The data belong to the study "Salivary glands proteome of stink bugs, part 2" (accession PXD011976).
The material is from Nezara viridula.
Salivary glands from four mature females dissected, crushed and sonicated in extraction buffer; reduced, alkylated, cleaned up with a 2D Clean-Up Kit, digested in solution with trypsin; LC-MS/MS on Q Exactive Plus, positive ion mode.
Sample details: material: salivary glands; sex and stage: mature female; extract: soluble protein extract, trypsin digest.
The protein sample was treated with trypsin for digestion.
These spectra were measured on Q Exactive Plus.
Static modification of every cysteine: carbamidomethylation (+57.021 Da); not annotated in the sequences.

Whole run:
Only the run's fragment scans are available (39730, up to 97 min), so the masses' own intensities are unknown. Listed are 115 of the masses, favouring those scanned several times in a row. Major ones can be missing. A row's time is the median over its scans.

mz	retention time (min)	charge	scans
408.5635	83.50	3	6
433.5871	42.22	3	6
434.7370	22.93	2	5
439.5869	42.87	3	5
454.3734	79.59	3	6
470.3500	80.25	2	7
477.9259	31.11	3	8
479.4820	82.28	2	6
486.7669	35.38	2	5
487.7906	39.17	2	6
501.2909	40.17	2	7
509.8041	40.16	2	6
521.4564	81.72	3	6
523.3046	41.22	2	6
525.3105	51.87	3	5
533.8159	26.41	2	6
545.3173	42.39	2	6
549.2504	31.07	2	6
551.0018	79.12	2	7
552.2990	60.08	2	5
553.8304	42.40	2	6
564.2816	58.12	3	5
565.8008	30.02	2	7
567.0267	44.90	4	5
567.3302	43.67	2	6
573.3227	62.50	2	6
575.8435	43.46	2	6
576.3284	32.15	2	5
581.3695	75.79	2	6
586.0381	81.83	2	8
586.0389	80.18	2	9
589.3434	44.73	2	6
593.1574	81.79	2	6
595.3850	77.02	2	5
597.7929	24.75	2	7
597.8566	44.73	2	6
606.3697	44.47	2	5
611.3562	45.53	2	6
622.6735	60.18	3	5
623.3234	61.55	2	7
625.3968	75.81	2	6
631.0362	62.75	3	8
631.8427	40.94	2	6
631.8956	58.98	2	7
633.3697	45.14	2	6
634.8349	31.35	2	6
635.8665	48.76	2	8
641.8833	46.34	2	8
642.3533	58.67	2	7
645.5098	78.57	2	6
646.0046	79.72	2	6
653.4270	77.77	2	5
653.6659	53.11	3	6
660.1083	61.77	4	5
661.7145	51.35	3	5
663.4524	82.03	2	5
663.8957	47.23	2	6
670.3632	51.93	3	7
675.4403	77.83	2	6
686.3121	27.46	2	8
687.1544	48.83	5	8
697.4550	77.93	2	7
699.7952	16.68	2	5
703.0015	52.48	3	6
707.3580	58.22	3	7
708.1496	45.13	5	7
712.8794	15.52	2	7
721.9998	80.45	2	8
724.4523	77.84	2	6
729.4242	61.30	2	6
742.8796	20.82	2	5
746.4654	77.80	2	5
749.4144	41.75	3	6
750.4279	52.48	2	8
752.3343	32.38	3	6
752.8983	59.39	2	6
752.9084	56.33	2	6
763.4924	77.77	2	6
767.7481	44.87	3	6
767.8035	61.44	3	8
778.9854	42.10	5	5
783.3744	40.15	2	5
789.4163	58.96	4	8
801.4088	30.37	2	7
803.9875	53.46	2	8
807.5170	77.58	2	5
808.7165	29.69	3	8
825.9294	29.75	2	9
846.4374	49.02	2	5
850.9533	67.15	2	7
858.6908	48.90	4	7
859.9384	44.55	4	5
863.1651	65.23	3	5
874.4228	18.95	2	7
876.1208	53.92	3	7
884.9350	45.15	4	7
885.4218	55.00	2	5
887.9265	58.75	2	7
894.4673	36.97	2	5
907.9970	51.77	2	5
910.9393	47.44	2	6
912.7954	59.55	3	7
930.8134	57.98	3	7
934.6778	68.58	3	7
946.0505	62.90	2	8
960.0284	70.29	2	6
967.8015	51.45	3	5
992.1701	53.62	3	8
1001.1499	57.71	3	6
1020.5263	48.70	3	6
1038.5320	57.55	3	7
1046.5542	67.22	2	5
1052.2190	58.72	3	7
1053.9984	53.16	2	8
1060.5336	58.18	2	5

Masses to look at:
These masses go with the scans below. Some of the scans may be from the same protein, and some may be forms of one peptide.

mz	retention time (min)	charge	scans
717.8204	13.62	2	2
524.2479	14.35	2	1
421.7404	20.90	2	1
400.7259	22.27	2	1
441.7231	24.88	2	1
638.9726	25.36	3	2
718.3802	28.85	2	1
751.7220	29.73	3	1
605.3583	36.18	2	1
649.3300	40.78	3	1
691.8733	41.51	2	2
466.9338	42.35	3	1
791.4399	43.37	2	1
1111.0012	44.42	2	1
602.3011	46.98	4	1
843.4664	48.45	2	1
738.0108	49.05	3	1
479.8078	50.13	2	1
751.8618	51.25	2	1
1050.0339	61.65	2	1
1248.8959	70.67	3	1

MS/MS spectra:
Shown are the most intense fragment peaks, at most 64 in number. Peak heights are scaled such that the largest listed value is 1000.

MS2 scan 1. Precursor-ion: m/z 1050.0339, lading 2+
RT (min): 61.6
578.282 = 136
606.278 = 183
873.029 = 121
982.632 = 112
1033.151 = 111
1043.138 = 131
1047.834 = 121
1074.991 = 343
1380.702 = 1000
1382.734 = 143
Ions assigned: 1380.702 = y(12) | 606.278 = b(5) | 578.282 = a(5)
Assignment: LSEEFIPALDAEFLDVYK (60%)

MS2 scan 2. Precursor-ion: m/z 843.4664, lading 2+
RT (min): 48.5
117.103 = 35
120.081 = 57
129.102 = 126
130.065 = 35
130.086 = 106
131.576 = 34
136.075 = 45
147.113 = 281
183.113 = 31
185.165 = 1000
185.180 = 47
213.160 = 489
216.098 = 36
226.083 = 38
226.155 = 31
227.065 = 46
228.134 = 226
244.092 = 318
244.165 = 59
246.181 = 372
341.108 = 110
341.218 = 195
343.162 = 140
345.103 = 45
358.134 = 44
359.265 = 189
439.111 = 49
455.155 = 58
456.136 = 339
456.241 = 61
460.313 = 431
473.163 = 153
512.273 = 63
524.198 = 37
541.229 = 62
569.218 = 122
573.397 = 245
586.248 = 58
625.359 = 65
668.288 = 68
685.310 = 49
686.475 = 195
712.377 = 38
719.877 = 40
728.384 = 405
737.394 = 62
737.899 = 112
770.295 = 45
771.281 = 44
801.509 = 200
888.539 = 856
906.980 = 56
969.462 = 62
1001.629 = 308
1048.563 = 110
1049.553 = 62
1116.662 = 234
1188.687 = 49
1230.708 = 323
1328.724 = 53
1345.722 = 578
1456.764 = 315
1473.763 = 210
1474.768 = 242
Ions assigned: 147.113 = y(1) +K | 246.181 = y(2) +V | 359.265 = y(3) +I | 460.313 = y(4) +T | 573.397 = y(5) +I | 686.475 = y(6) +I | 801.509 = y(7) +D | 888.539 = y(8) +S | 1001.629 = y(9) +L | 1116.662 = y(10) +D | 1345.722 = y(12) +DN | 1473.763 = y(13) +Q | 737.394 = y(13)²⁺ | 213.160 = b(2) +IV | 341.218 = b(3) +Q | 456.241 = b(4) +D | 685.310 = b(6) +ND | 129.102 = y(1)-H2O | 130.086 = y(1)-NH3 | 1456.764 = y(13)-NH3 | 728.384 = y(13)-H2O²⁺ | 668.288 = b(6)-NH3 | 185.165 = a(2) | 216.098 = int. QD-CO | 228.134 = int. VQ | 244.092 = int. QD | 343.162 = int. VQD | 345.103 = int. DND | 358.134 = int. QDN | 473.163 = int. QDND | 1474.768 = y(13) iso1
Assignment: IVQDNDLSDIITIVK (99%)

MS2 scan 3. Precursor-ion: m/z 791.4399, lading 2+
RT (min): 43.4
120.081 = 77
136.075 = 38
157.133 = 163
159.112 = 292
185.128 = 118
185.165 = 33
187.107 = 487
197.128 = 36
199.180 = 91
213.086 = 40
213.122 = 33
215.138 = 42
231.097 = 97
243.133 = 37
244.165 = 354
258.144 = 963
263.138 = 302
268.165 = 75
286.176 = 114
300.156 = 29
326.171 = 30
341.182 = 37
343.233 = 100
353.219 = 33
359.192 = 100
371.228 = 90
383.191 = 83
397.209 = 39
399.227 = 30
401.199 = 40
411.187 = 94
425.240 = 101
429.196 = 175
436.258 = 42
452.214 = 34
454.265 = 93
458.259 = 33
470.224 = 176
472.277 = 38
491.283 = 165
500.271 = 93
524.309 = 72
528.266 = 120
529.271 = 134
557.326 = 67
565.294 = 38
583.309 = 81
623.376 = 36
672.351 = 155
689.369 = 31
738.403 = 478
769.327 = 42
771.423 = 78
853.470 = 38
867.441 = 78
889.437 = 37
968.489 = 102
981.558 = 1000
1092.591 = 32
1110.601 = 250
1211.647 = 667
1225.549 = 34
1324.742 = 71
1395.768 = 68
Ions assigned: 244.165 = y(2) +PK | 359.192 = y(3) +D | 458.259 = y(4) +V | 557.326 = y(5) +V | 672.351 = y(6) +D | 771.423 = y(7) +V | 981.558 = y(9) +PL | 491.283 = y(9)²⁺ | 1110.601 = y(10) +E | 1211.647 = y(11) +T | 1324.742 = y(12) +I | 1395.768 = y(13) +A | 187.107 = b(2) +SV | 258.144 = b(3) +A | 371.228 = b(4) +I | 472.277 = b(5) +T | 341.182 = y(3)-H2O | 1092.591 = y(10)-H2O | 353.219 = b(4)-H2O | 454.265 = b(5)-H2O | 583.309 = b(6)-H2O | 159.112 = a(2) | 343.233 = a(4) | 157.133 = int. AI-CO | 185.128 = int. AI | 197.128 = int. IT-H2O | 213.086 = int. DP | 215.138 = int. IT | 231.097 = int. TE | 268.165 = int. AIT-H2O | 286.176 = int. AIT | 425.240 = int. PLVD | 429.196 = int. DVVD | 524.309 = int. PLVDV | 623.376 = int. PLVDVV
Assignment: SVAITEPLVDVVDPK (99%)

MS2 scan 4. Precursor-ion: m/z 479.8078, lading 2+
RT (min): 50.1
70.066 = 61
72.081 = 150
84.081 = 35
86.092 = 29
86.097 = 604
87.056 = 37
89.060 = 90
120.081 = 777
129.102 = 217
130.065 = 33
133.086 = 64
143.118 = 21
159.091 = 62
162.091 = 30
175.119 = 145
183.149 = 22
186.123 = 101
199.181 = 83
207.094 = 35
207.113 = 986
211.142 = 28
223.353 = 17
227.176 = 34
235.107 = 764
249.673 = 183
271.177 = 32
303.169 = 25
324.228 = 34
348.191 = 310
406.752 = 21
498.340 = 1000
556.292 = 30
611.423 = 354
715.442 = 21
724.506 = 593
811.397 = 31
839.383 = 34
Ions assigned: 175.119 = y(1) +R | 498.340 = y(4) +PII | 249.673 = y(4)²⁺ | 611.423 = y(5) +L | 724.506 = y(6) +L | 235.107 = b(2) +SF | 348.191 = b(3) +L | 271.177 = y(2)-NH3 | 207.113 = a(2) | 183.149 = int. LP-CO | 199.181 = int. LL-CO | 211.142 = int. LP | 227.176 = int. LL | 324.228 = int. LLP | 70.066 = imm. P | 86.097 = imm. L/I | 120.081 = imm. F
Assignment: SFLLPIIR (50%); SFLLPLLR (50%)
Mass alone cannot separate the I and L versions.

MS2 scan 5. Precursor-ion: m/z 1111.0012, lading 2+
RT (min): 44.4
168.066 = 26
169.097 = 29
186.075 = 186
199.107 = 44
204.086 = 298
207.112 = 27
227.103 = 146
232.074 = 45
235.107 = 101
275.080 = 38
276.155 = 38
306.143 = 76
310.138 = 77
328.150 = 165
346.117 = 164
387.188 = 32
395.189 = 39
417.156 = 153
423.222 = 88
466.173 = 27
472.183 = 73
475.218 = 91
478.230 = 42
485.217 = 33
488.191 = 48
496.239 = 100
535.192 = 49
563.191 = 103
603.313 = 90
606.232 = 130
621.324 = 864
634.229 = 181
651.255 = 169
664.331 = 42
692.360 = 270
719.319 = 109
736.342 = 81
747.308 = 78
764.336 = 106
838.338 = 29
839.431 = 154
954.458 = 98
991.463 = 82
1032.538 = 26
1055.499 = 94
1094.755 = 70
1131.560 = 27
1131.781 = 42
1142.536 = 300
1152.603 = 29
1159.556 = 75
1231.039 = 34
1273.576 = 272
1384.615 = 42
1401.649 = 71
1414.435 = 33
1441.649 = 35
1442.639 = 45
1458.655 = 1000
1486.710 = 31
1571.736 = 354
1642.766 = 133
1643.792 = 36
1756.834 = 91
Ions assigned: none made
Assignment: unidentified

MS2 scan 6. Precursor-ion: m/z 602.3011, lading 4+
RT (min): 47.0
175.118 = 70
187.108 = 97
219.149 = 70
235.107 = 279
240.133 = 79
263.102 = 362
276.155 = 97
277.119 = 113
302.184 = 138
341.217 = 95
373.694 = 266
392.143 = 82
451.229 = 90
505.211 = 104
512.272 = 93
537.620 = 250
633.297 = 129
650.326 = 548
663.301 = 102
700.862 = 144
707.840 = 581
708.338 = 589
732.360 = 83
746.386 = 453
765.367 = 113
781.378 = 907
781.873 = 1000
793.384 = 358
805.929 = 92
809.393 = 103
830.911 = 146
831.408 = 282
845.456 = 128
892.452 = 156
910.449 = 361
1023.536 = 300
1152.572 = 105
Ions assigned: 276.155 = y(2) +EK | 809.393 = y(6) | 910.449 = y(7) +T | 1023.536 = y(8) +L | 512.272 = y(8)²⁺ | 1152.572 = y(9) +E | 650.326 = y(10)²⁺ +F | 707.840 = y(11)²⁺ +D | 781.378 = y(12)²⁺ +F | 830.911 = y(13)²⁺ +V | 746.386 = b(6) | 373.694 = b(6)²⁺ | 845.456 = b(7) +V | 663.301 = y(5)-H2O | 892.452 = y(7)-H2O | 235.107 = int. FD-CO | 263.102 = int. FD | 277.119 = int. FE | 392.143 = int. DFE | 708.338 = y(11)²⁺ iso1 | 781.873 = y(12)²⁺ iso1 | 831.408 = y(13)²⁺ iso1
Assignment: IKQNFDVFDFELTKEEFEK (99%)

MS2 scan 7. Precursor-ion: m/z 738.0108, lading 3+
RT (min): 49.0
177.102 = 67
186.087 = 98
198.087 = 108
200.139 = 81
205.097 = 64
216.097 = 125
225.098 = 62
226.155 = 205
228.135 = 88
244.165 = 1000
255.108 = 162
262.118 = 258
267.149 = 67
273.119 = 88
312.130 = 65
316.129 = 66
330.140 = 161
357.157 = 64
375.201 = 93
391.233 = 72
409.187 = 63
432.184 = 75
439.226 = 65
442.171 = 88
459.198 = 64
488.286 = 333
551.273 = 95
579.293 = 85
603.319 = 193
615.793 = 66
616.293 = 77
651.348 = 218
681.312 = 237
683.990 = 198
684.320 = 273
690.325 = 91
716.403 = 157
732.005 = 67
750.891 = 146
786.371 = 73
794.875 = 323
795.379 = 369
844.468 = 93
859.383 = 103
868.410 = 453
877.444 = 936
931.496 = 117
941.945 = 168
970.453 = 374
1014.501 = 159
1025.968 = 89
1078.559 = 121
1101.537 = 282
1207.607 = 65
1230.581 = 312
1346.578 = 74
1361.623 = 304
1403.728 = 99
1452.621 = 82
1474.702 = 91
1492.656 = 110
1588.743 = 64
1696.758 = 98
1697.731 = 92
Ions assigned: 244.165 = y(2) +PK | 391.233 = y(3) +F | 488.286 = y(4) +P | 651.348 = y(5) +Y | 877.444 = y(7) +PE | 439.226 = y(7)²⁺ | 1014.501 = y(8) +H | 1101.537 = y(9) +S | 551.273 = y(9)²⁺ | 1230.581 = y(10) +E | 615.793 = y(10)²⁺ | 1361.623 = y(11) +M | 681.312 = y(11)²⁺ | 1474.702 = y(12) +L | 1588.743 = y(13) +N | 794.875 = y(13)²⁺ | 868.410 = y(14)²⁺ +F | 941.945 = y(15)²⁺ +F | 970.453 = y(16)²⁺ +G | 273.119 = b(3) +GSQ | 330.140 = b(4) +G | 226.155 = y(2)-H2O | 1025.968 = y(17)-NH3²⁺ | 255.108 = b(3)-H2O | 312.130 = b(4)-H2O | 459.198 = b(5)-H2O | 732.005 = parent-H2O³⁺ | 177.102 = int. GF-CO | 186.087 = int. QG | 198.087 = int. SQ-H2O | 200.139 = int. NL-CO | 205.097 = int. GF | 216.097 = int. SQ | 225.098 = int. SH | 228.135 = int. NL | 262.118 = int. FN | 375.201 = int. FNL | 409.187 = int. FFN | 616.293 = y(10)²⁺ iso1 | 795.379 = y(13)²⁺ iso1
Assignment: GSQGFFNLMESHPEYPFPK (99%)

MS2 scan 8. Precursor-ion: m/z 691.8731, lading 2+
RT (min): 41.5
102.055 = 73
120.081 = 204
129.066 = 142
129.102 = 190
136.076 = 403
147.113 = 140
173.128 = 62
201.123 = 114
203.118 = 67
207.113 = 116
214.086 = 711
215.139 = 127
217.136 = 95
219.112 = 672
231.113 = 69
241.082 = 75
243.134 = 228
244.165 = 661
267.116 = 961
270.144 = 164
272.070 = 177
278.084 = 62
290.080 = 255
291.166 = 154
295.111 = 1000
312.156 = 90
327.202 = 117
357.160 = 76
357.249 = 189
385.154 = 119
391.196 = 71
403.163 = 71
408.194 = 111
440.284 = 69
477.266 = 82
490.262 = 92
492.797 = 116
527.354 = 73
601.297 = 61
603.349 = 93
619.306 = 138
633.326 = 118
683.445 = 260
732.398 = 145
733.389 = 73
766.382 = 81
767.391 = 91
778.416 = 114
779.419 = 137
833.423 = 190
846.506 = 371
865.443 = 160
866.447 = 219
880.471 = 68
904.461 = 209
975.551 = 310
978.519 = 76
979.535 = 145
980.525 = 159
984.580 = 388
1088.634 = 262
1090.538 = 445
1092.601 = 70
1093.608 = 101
Ions assigned: 147.113 = y(1) +K | 244.165 = y(2) +P | 357.249 = y(3) +I | 527.354 = y(5) +AV | 683.445 = y(7) +GV | 846.506 = y(8) +Y | 975.551 = y(9) +E | 1088.634 = y(10) +I | 295.111 = b(2) +YM | 408.194 = b(3) +I | 129.102 = y(1)-H2O | 267.116 = a(2) | 327.202 = int. GVAV | 391.196 = int. YGVA | 102.055 = imm. E | 136.076 = imm. Y
Assignment: YMIEYGVAVIPK (99%)
Likely interfering peptide: ECILSGMLSVSGK (2+, m/z 690.84): 290.080 = b(2) | 291.166 = y(3) | 403.163 = b(3) | 477.266 = y(5) | 778.416 = y(8) | 865.443 = y(9)

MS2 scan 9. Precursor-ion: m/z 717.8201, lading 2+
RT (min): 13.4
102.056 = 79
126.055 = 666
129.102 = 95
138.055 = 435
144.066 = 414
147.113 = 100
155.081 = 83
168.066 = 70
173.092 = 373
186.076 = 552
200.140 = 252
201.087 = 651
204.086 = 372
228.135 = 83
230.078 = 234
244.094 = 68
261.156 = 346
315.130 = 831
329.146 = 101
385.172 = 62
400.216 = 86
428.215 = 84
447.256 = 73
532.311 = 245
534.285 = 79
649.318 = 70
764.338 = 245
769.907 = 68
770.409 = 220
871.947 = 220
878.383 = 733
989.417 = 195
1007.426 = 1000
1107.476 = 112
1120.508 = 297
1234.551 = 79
Ions assigned: 147.113 = y(1) +K | 261.156 = y(2) +N | 447.256 = y(4) +SV | 534.285 = y(5) +S | 649.318 = y(6) +D | 764.338 = y(7) +D | 878.383 = y(8) +N | 1007.426 = y(9) +E | 1120.508 = y(10) +L | 1234.551 = y(11) +N | 201.087 = b(2) +AE | 315.130 = b(3) +N | 428.215 = b(4) +L | 129.102 = y(1)-H2O | 989.417 = y(9)-H2O | 173.092 = a(2) | 400.216 = a(4) | 200.140 = int. NL-CO | 228.135 = int. NL | 230.078 = int. ND | 244.094 = int. EN | 102.056 = imm. E
Assignment: AENLENDDSSVNK (99%)

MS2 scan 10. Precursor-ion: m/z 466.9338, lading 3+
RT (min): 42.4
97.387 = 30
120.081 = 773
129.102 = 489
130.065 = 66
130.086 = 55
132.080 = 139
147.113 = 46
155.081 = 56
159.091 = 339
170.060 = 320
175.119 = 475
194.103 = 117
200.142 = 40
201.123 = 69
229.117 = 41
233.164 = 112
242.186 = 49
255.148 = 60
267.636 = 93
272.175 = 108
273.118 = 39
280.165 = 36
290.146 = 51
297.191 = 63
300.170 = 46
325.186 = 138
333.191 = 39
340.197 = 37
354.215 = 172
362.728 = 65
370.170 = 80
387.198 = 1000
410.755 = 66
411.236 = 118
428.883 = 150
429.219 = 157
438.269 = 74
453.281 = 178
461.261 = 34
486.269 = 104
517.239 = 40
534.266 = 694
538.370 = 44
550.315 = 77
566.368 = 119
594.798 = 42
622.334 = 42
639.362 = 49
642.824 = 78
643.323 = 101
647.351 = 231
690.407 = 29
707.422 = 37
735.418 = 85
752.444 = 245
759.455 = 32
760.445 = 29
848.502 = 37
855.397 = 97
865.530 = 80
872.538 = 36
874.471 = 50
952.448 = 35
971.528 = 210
Ions assigned: 175.119 = y(1) +R | 290.146 = y(2) +D | 387.198 = y(3) +P | 194.103 = y(3)²⁺ | 534.266 = y(4) +F | 267.636 = y(4)²⁺ | 647.351 = y(5) +L | 874.471 = y(8) +GGL | 971.528 = y(9) +P | 486.269 = y(9)²⁺ | 550.315 = y(10)²⁺ +K | 300.170 = b(2) +WL | 639.362 = b(6) | 752.444 = b(7) +L | 865.530 = b(8) +L | 273.118 = y(2)-NH3 | 370.170 = y(3)-NH3 | 517.239 = y(4)-NH3 | 411.236 = b(3)-NH3 | 622.334 = b(6)-NH3 | 735.418 = b(7)-NH3 | 848.502 = b(8)-NH3 | 272.175 = a(2) | 461.261 = parent-NH3³⁺ | 155.081 = int. PG | 242.186 = int. LK | 325.186 = int. PGGL | 340.197 = int. KPGG | 438.269 = int. PGGLL | 120.081 = imm. F | 159.091 = imm. W
Assignment: WLKPGGLLFPDR (99%)

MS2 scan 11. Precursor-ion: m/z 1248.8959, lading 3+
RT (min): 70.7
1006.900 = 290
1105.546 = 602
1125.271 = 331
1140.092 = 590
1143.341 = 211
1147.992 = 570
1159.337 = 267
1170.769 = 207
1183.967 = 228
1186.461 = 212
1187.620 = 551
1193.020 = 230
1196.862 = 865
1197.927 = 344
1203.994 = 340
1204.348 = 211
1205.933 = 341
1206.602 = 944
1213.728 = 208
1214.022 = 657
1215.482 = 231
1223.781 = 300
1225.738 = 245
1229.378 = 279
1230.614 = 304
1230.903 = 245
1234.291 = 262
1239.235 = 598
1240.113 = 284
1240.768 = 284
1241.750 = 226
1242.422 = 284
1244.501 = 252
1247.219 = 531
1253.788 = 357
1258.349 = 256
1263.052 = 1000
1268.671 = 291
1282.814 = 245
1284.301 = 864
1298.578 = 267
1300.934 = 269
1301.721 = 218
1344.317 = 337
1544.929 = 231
Ions assigned: none made
Assignment: no confident match

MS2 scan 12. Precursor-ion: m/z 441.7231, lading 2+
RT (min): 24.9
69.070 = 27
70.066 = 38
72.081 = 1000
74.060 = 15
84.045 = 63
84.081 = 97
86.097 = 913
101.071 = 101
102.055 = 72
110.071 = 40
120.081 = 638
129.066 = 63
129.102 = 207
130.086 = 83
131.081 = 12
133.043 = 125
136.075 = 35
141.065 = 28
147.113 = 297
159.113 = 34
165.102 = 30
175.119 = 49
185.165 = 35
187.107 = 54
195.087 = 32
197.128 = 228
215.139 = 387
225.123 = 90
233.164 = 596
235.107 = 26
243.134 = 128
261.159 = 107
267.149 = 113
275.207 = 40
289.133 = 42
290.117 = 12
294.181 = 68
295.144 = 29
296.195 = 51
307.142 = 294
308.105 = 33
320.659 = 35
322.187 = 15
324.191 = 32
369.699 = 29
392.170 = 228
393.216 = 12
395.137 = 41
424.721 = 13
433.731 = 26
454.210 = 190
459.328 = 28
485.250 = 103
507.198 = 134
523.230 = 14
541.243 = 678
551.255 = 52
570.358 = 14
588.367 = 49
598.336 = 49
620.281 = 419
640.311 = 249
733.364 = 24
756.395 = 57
Ions assigned: 147.113 = y(1) +K | 307.142 = y(2) +C | 454.210 = y(3) +F | 541.243 = y(4) +S | 640.311 = y(5) +V | 320.659 = y(5)²⁺ | 243.134 = b(2) +EL | 129.102 = y(1)-H2O | 130.086 = y(1)-NH3 | 289.133 = y(2)-H2O | 290.117 = y(2)-NH3 | 523.230 = y(4)-H2O | 225.123 = b(2)-H2O | 324.191 = b(3)-H2O | 102.055 = a(1) | 215.139 = a(2) | 159.113 = int. VS-CO | 187.107 = int. VS | 235.107 = int. SF | 308.105 = int. FC | 395.137 = int. SFC | 72.081 = imm. V | 84.045 = imm. E-H2O | 84.081 = imm. K-NH3 | 86.097 = imm. L/I | 120.081 = imm. F | 133.043 = imm. C(cam)
Assignment: ELVSFCK (99%)

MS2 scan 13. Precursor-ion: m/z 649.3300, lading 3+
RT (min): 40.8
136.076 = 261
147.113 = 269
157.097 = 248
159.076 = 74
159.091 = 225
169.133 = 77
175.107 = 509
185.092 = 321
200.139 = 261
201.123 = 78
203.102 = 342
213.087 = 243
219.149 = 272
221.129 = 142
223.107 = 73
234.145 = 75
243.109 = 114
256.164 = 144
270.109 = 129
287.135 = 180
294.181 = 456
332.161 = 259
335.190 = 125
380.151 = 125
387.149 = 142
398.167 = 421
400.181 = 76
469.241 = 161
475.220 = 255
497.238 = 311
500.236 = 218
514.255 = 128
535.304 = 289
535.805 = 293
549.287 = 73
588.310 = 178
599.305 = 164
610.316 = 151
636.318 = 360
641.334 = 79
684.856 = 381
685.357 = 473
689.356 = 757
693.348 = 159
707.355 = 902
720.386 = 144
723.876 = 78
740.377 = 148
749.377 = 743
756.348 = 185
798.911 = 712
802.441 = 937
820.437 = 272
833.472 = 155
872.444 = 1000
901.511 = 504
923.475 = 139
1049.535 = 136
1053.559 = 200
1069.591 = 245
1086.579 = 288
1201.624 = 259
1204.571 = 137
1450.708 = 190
Ions assigned: 147.113 = y(1) +K | 294.181 = y(2) +F | 1049.535 = y(9) | 684.856 = y(11)²⁺ +YR | 749.377 = y(12)²⁺ +E | 798.911 = y(13)²⁺ +V | 872.444 = y(14)²⁺ +F | 203.102 = b(2) +TT | 740.377 = y(12)-H2O²⁺ | 185.092 = b(2)-H2O | 332.161 = b(3)-H2O | 175.107 = a(2) | 287.135 = int. QTG | 136.076 = imm. Y | 159.091 = imm. W | 685.357 = y(11)²⁺ iso1
Assignment: TTFVEYRPQTGSWVFK (90%)

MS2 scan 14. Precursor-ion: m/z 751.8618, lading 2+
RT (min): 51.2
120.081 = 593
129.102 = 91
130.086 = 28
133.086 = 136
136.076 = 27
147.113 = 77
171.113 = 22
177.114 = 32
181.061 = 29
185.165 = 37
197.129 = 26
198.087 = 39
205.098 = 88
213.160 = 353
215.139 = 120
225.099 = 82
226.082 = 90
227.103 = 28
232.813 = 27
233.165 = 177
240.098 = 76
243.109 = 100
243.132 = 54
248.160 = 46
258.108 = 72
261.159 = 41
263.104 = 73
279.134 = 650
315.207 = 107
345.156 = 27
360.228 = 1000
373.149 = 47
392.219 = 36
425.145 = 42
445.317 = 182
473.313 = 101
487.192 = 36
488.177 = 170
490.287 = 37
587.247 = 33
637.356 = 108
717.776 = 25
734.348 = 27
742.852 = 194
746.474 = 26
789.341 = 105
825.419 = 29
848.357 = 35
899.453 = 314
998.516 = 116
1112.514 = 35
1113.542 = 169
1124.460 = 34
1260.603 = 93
Ions assigned: 147.113 = y(1) +K | 248.160 = y(2) +T | 490.287 = y(4) +EL | 637.356 = y(5) +F | 899.453 = y(7) +FD | 998.516 = y(8) +V | 1113.542 = y(9) +D | 1260.603 = y(10) +F | 243.109 = b(2) +QN | 129.102 = y(1)-H2O | 130.086 = y(1)-NH3 | 225.099 = b(2)-H2O | 226.082 = b(2)-NH3 | 373.149 = b(3)-NH3 | 487.192 = b(4)-H2O | 488.177 = b(4)-NH3 | 587.247 = b(5)-NH3 | 848.357 = b(7)-H2O | 1124.460 = b(9)-H2O | 742.852 = parent-H2O²⁺ | 120.081 = imm. F
Assignment: QNFDVFDFELTK (99%)

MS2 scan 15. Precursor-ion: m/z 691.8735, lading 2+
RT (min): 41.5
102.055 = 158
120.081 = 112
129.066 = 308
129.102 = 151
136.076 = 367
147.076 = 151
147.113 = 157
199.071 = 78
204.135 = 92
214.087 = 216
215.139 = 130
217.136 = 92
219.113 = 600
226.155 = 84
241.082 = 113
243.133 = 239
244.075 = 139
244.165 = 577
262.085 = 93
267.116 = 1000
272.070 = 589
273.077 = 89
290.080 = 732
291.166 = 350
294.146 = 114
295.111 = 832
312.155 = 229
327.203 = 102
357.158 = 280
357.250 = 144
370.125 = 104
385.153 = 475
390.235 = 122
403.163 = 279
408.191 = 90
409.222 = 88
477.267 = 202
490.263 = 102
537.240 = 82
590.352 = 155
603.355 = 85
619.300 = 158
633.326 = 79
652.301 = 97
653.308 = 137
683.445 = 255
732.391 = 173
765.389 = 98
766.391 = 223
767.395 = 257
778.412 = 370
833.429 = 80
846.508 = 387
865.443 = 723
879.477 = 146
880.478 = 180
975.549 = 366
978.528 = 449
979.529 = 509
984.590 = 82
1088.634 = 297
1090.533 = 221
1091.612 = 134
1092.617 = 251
Same precursor as scan 8 and at about the same time. The peaks in common include scan 8's b(3), y(1), y(2), y(3), y(7), y(8), y(9) and y(10).
Ions assigned: 147.113 = y(1) +K | 244.165 = y(2) +P | 357.250 = y(3) +I | 683.445 = y(7) | 846.508 = y(8) +Y | 975.549 = y(9) +E | 1088.634 = y(10) +I | 295.111 = b(2) +YM | 408.191 = b(3) +I | 537.240 = b(4) +E | 129.102 = y(1)-H2O | 226.155 = y(2)-H2O | 267.116 = a(2) | 327.203 = int. GVAV | 102.055 = imm. E | 136.076 = imm. Y
Assignment: YMIEYGVAVIPK (99%)
Likely interfering peptide: ECILSGMLSVSGK (2+, m/z 690.84): 204.135 = y(2) | 290.080 = b(2) | 291.166 = y(3) | 390.235 = y(4) | 403.163 = b(3) | 477.267 = y(5) | 590.352 = y(6) | 778.412 = y(8) | 865.443 = y(9) | 978.528 = y(10) | 1090.533 = b(10) | 1091.612 = y(11)

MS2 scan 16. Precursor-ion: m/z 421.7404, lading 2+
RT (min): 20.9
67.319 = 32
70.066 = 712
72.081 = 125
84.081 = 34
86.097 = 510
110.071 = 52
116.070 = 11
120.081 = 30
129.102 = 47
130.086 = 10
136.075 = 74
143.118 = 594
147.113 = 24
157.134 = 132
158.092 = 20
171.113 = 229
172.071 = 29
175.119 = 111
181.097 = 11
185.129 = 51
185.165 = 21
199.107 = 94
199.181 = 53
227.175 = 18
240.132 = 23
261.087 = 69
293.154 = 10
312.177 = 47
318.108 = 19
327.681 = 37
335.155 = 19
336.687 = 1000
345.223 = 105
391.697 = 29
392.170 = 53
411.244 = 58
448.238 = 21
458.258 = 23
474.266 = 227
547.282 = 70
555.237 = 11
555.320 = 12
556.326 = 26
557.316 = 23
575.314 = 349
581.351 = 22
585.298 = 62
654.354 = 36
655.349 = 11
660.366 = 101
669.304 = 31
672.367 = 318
Ions assigned: 175.119 = y(1) +R | 345.223 = y(3) +GI | 474.266 = y(4) +E | 575.314 = y(5) +T | 672.367 = y(6) +P | 336.687 = y(6)²⁺ | 171.113 = b(2) +GL | 158.092 = y(1)-NH3 | 654.354 = y(6)-H2O | 327.681 = y(6)-H2O²⁺ | 143.118 = a(2) | 181.097 = int. PT-H2O | 199.107 = int. PT | 70.066 = imm. P | 86.097 = imm. L/I
Assignment: GLPTEGIR (65%); GIPTEGIR (35%)
Mass alone cannot separate the I and L versions.

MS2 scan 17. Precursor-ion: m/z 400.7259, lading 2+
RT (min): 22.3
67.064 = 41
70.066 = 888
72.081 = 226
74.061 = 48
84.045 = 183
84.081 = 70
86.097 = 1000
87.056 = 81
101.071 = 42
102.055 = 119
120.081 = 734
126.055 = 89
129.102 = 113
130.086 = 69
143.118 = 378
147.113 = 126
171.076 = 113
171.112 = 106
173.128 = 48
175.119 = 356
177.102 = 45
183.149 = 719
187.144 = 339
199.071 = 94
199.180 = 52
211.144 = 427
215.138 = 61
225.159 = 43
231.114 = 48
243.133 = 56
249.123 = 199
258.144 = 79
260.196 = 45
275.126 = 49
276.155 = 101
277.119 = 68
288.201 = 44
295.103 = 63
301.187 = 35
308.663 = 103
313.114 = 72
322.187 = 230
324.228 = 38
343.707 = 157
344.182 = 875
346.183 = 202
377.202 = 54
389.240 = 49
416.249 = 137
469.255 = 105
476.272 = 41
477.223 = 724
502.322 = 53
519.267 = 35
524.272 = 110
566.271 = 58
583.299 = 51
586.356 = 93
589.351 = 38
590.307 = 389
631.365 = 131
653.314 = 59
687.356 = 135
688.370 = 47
Ions assigned: 175.119 = y(1) +R | 346.183 = y(3) +GN | 477.223 = y(4) +M | 590.307 = y(5) +I | 687.356 = y(6) +P | 344.182 = y(6)²⁺ | 211.144 = b(2) +LP | 324.228 = b(3) +I | 183.149 = a(2) | 70.066 = imm. P | 86.097 = imm. L/I | 87.056 = imm. N
Assignment: LPIMGNR (95%)

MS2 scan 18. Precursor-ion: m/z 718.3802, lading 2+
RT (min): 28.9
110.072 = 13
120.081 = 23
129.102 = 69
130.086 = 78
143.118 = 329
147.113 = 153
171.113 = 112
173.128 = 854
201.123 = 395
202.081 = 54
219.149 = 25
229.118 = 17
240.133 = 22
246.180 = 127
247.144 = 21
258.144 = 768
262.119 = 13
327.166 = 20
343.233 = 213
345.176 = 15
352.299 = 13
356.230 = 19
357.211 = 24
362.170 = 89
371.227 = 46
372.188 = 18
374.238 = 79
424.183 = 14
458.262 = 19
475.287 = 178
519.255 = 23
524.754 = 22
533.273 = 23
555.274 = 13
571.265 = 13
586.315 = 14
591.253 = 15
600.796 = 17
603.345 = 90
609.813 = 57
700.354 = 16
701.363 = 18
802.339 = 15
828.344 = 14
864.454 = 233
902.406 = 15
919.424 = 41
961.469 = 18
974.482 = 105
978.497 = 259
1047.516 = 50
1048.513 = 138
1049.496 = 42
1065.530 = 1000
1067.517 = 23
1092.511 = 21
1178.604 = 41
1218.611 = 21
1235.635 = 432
Ions assigned: 147.113 = y(1) +K | 246.180 = y(2) +V | 374.238 = y(3) +Q | 475.287 = y(4) +T | 603.345 = y(5) +Q | 864.454 = y(7) +FN | 978.497 = y(8) +N | 1065.530 = y(9) +S | 533.273 = y(9)²⁺ | 1178.604 = y(10) +I | 1235.635 = y(11) +G | 201.123 = b(2) +SI | 258.144 = b(3) +G | 371.227 = b(4) +I | 458.262 = b(5) +S | 961.469 = b(9) | 129.102 = y(1)-H2O | 130.086 = y(1)-NH3 | 356.230 = y(3)-H2O | 357.211 = y(3)-NH3 | 586.315 = y(5)-NH3 | 700.354 = y(6)-NH3 | 1047.516 = y(9)-H2O | 1048.513 = y(9)-NH3 | 524.754 = y(9)-NH3²⁺ | 1218.611 = y(11)-NH3 | 609.813 = y(11)-NH3²⁺ | 240.133 = b(3)-H2O | 555.274 = b(6)-NH3 | 701.363 = b(7)-H2O | 173.128 = a(2) | 343.233 = a(4) | 143.118 = int. IG-CO | 171.113 = int. IG | 202.081 = int. SN | 262.119 = int. NF | 372.188 = int. GISN | 120.081 = imm. F
Assignment: SIGISNFNQTQVK (99%)

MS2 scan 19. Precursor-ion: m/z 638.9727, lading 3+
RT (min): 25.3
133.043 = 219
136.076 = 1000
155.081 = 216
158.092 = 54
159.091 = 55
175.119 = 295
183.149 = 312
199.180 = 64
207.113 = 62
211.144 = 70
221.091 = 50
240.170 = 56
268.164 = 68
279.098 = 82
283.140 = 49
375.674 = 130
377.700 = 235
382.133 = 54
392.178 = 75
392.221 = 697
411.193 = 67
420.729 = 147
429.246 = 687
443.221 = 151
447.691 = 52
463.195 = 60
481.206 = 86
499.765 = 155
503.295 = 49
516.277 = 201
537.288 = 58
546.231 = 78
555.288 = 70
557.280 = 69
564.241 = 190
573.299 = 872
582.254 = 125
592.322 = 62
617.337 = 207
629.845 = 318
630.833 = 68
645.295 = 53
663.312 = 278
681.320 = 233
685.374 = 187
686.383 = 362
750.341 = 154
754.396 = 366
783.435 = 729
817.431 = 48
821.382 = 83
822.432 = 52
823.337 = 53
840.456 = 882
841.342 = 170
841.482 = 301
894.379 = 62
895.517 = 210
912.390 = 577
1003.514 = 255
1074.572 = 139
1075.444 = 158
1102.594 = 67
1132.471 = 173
Ions assigned: 429.246 = y(4) | 516.277 = y(5) +S | 573.299 = y(6) +G | 686.383 = y(7) +I | 783.435 = y(8) +P | 392.221 = y(8)²⁺ | 840.456 = y(9) +G | 420.729 = y(9)²⁺ | 1003.514 = y(10) +Y | 1074.572 = y(11) +A | 382.133 = b(3) +EHD | 481.206 = b(4) +V | 582.254 = b(5) +T | 681.320 = b(6) +V | 841.342 = b(7) +C | 912.390 = b(8) +A | 1075.444 = b(9) +Y | 1132.471 = b(10) +G | 555.288 = y(6)-H2O | 822.432 = y(9)-H2O | 463.195 = b(4)-H2O | 564.241 = b(5)-H2O | 663.312 = b(6)-H2O | 823.337 = b(7)-H2O | 894.379 = b(8)-H2O | 447.691 = b(8)-H2O²⁺ | 155.081 = int. GP | 183.149 = int. PI-CO | 211.144 = int. PI | 221.091 = int. YG | 268.164 = int. GPI | 283.140 = int. PGQ | 133.043 = imm. C(cam) | 136.076 = imm. Y
Assignment: EHDVTVCAYGPIGSPGQK (99%)

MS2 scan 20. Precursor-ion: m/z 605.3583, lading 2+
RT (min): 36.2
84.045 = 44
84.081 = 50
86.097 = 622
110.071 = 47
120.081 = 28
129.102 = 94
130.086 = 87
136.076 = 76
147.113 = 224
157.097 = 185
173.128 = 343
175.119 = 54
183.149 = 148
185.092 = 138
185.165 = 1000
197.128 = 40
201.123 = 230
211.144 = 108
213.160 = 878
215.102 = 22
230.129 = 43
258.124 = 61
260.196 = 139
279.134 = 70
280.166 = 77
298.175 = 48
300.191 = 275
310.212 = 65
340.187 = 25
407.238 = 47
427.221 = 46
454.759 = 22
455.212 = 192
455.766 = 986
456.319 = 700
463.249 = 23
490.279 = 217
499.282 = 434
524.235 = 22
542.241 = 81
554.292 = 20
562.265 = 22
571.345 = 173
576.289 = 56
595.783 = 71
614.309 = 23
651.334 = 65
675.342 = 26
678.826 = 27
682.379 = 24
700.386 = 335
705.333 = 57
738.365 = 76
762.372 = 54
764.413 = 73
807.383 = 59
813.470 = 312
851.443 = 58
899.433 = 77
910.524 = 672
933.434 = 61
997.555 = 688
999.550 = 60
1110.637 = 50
Ions assigned: 147.113 = y(1) +K | 260.196 = y(2) +I | 456.319 = y(4) +PV | 571.345 = y(5) +D | 700.386 = y(6) +E | 813.470 = y(7) +L | 407.238 = y(7)²⁺ | 910.524 = y(8) +P | 455.766 = y(8)²⁺ | 997.555 = y(9) +S | 499.282 = y(9)²⁺ | 1110.637 = y(10) +L | 213.160 = b(2) +VL | 300.191 = b(3) +S | 851.443 = b(8) | 129.102 = y(1)-H2O | 130.086 = y(1)-NH3 | 682.379 = y(6)-H2O | 490.279 = y(9)-H2O²⁺ | 185.165 = a(2) | 157.097 = int. SP-CO | 173.128 = int. LS-CO | 183.149 = int. PL-CO | 185.092 = int. SP | 197.128 = int. PV | 201.123 = int. LS | 211.144 = int. PL | 280.166 = int. LSP-H2O | 298.175 = int. LSP | 310.212 = int. PVI | 340.187 = int. PLE | 427.221 = int. SPLE | 455.212 = int. PLED | 651.334 = int. PLEDPV | 84.045 = imm. E-H2O | 84.081 = imm. K-NH3 | 86.097 = imm. L/I
Assignment: VLSPLEDPVIK (80%); VISPLEDPVIK (20%)
Mass alone cannot separate the I and L versions.

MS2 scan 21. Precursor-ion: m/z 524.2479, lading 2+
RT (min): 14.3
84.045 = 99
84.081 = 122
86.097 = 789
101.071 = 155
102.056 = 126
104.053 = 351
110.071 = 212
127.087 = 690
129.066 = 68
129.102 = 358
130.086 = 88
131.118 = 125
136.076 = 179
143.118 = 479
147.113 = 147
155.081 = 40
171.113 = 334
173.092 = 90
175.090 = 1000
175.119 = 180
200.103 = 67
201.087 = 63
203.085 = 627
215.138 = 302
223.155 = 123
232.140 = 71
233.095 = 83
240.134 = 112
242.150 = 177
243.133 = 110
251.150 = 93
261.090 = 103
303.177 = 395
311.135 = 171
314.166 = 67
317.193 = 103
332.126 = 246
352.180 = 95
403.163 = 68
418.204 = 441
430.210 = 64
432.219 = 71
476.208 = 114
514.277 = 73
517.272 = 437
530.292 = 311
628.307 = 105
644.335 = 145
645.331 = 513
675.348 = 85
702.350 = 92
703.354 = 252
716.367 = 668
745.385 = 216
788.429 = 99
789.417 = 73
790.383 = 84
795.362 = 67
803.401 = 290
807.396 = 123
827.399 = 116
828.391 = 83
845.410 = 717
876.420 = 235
Ions assigned: 175.119 = y(1) +R | 232.140 = y(2) +G | 303.177 = y(3) +A | 418.204 = y(4) +D | 517.272 = y(5) +V | 645.331 = y(6) +Q | 716.367 = y(7) +A | 845.410 = y(8) +E | 203.085 = b(2) +AM | 332.126 = b(3) +E | 403.163 = b(4) +A | 628.307 = y(6)-NH3 | 314.166 = y(6)-H2O²⁺ | 827.399 = y(8)-H2O | 828.391 = y(8)-NH3 | 175.090 = a(2) | 129.066 = int. AG | 173.092 = int. EA-CO | 200.103 = int. AQ | 201.087 = int. EA | 233.095 = int. ME-CO | 261.090 = int. ME | 84.045 = imm. E-H2O | 101.071 = imm. Q | 102.056 = imm. E | 104.053 = imm. M
Assignment: AMEAQVDAGR (99%)

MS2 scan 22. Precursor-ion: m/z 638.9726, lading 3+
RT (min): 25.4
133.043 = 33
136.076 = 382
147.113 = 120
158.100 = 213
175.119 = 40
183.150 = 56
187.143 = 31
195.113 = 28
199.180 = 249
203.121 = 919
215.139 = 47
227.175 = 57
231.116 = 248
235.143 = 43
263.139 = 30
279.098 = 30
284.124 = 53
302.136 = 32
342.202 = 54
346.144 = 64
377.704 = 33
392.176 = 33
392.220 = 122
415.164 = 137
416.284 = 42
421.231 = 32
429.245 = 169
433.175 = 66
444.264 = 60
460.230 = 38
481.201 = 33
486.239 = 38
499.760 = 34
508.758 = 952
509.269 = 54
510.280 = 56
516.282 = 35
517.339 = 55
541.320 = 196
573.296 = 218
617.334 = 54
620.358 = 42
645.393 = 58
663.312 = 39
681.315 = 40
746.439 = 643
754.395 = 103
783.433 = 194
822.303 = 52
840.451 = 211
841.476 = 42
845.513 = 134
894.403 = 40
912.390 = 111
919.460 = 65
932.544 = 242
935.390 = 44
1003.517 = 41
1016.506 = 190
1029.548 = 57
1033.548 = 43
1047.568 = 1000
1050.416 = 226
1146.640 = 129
The same precursor as scan 19 and at about the same time. Shared peaks include scan 19's b(8), y(4), y(5), y(6), y(8), y(8)²⁺, y(9) and y(10).
Ions assigned: 147.113 = y(1) +K | 429.245 = y(4) +PGQ | 516.282 = y(5) +S | 573.296 = y(6) +G | 783.433 = y(8) +PI | 392.220 = y(8)²⁺ | 840.451 = y(9) +G | 1003.517 = y(10) +Y | 481.201 = b(4) | 681.315 = b(6) +TV | 912.390 = b(8) +CA | 663.312 = b(6)-H2O | 133.043 = imm. C(cam) | 136.076 = imm. Y
Assignment: EHDVTVCAYGPIGSPGQK (99%)
Likely interfering peptide: MVDSVTQTGLVK (2+, m/z 639.34): 231.116 = b(2) | 346.144 = b(3) | 416.284 = y(4) | 433.175 = b(4) | 645.393 = y(6) | 746.439 = y(7) | 932.544 = y(9) | 1047.568 = y(10)

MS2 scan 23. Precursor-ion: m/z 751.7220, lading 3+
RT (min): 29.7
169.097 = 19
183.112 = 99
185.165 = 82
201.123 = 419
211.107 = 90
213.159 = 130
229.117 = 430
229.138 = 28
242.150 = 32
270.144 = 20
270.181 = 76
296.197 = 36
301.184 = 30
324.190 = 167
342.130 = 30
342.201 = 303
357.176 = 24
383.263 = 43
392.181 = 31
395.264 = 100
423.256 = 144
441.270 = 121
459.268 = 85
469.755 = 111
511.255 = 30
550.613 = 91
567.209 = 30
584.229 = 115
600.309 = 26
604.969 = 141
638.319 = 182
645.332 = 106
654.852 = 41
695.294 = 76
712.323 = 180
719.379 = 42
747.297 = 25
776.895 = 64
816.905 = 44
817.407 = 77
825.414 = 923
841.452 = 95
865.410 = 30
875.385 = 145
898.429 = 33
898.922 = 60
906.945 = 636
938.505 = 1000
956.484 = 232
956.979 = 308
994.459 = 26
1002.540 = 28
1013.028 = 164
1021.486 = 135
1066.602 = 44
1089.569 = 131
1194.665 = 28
Ions assigned: 459.268 = y(4) | 645.332 = y(6) +GE | 841.452 = y(8) +PV | 938.505 = y(9) +P | 469.755 = y(9)²⁺ | 1066.602 = y(10) +K | 1194.665 = y(11) +Q | 654.852 = y(12)²⁺ +N | 719.379 = y(13)²⁺ +E | 776.895 = y(14)²⁺ +D | 825.414 = y(15)²⁺ +P | 906.945 = y(16)²⁺ +Y | 956.484 = y(17)²⁺ +V | 1013.028 = y(18)²⁺ +I | 229.117 = b(2) +EV | 342.201 = b(3) +I | 441.270 = b(4) +V | 816.905 = y(15)-NH3²⁺ | 898.429 = y(16)-NH3²⁺ | 211.107 = b(2)-H2O | 324.190 = b(3)-H2O | 423.256 = b(4)-H2O | 201.123 = a(2) | 185.165 = int. VI-CO | 213.159 = int. VI | 342.130 = int. PDE | 357.176 = int. GEGL | 584.229 = int. PDENQ | 712.323 = int. PDENQK | 817.407 = y(15)-NH3²⁺ iso1 | 956.979 = y(17)²⁺ iso1
Assignment: EVIVYPDENQKPPVGEGLNR (99%)

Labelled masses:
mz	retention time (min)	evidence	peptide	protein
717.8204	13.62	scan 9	AENLENDDSSVNK	Nuclear pore complex protein Nup98-Nup96 (A0A9P0MRI7)
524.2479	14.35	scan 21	AMEAQVDAGR	a variant or close relative of NADP-dependent oxidoreductase domain-containing protein (A0A9P0E9G3)
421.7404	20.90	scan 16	GLPTEGIR (I or L uncertain)	NADP-dependent oxidoreductase domain-containing protein (A0A9P0E9G3)
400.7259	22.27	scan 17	LPIMGNR	NADP-dependent oxidoreductase domain-containing protein (A0A9P0E9G3)
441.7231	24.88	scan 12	ELVSFCK	NADP-dependent oxidoreductase domain-containing protein (A0A9P0E9G3)
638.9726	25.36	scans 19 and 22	EHDVTVCAYGPIGSPGQK	NADP-dependent oxidoreductase domain-containing protein (A0A9P0E9G3)
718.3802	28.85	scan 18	SIGISNFNQTQVK	NADP-dependent oxidoreductase domain-containing protein (A0A9P0E9G3)
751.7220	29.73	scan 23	EVIVYPDENQKPPVGEGLNR	Nuclear pore complex protein Nup98-Nup96 (A0A9P0MRI7)
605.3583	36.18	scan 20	VLSPLEDPVIK (I or L uncertain)	NADP-dependent oxidoreductase domain-containing protein (A0A9P0E9G3)
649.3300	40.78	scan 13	TTFVEYRPQTGSWVFK	Nuclear pore complex protein Nup98-Nup96 (A0A9P0MRI7)
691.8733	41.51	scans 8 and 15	YMIEYGVAVIPK	NADP-dependent oxidoreductase domain-containing protein (A0A9P0E9G3)
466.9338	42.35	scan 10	WLKPGGLLFPDR	type I protein arginine methyltransferase (A0A9P0H4M3)
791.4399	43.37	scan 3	SVAITEPLVDVVDPK	type I protein arginine methyltransferase (A0A9P0H4M3)
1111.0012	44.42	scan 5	not assigned	-
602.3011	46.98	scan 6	IKQNFDVFDFELTKEEFEK	NADP-dependent oxidoreductase domain-containing protein (A0A9P0E9G3)
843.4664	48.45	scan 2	IVQDNDLSDIITIVK	type I protein arginine methyltransferase (A0A9P0H4M3)
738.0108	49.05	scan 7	GSQGFFNLMESHPEYPFPK	NADP-dependent oxidoreductase domain-containing protein (A0A9P0E9G3)
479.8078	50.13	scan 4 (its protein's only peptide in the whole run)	SFLLPIIR (I or L uncertain)	Centromere/kinetochore protein zw10 (A0A9P0HMV4) (rests on one peptide)
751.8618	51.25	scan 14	QNFDVFDFELTK	NADP-dependent oxidoreductase domain-containing protein (A0A9P0E9G3)
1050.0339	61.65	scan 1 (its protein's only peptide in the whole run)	LSEEFIPALDAEFLDVYK (uncertain)	Rab-like protein 6 (A0A9P0H2Z6), if the peptide is right (rests on one peptide)
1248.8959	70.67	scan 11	not assigned	-

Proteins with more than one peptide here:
- Scans 2, 3 and 10: 3 peptides of type I protein arginine methyltransferase (NEZAVI_LOCUS4610, A0A9P0H4M3). These scans cover residues 140-154, 197-208 and 242-256 of its 386 residues.
- Scans 6, 7, 8, 12, 14, 15, 16, 17, 18, 19, 20, 21 and 22: 11 peptides of NADP-dependent oxidoreductase domain-containing protein (NEZAVI_LOCUS1984, A0A9P0E9G3) or of its close relatives.
- Scans 9, 13 and 23: 3 peptides of Nuclear pore complex protein Nup98-Nup96 (NEZAVI_LOCUS11189, A0A9P0MRI7). These scans cover residues 835-854, 898-913 and 1317-1329 of its 1801 residues.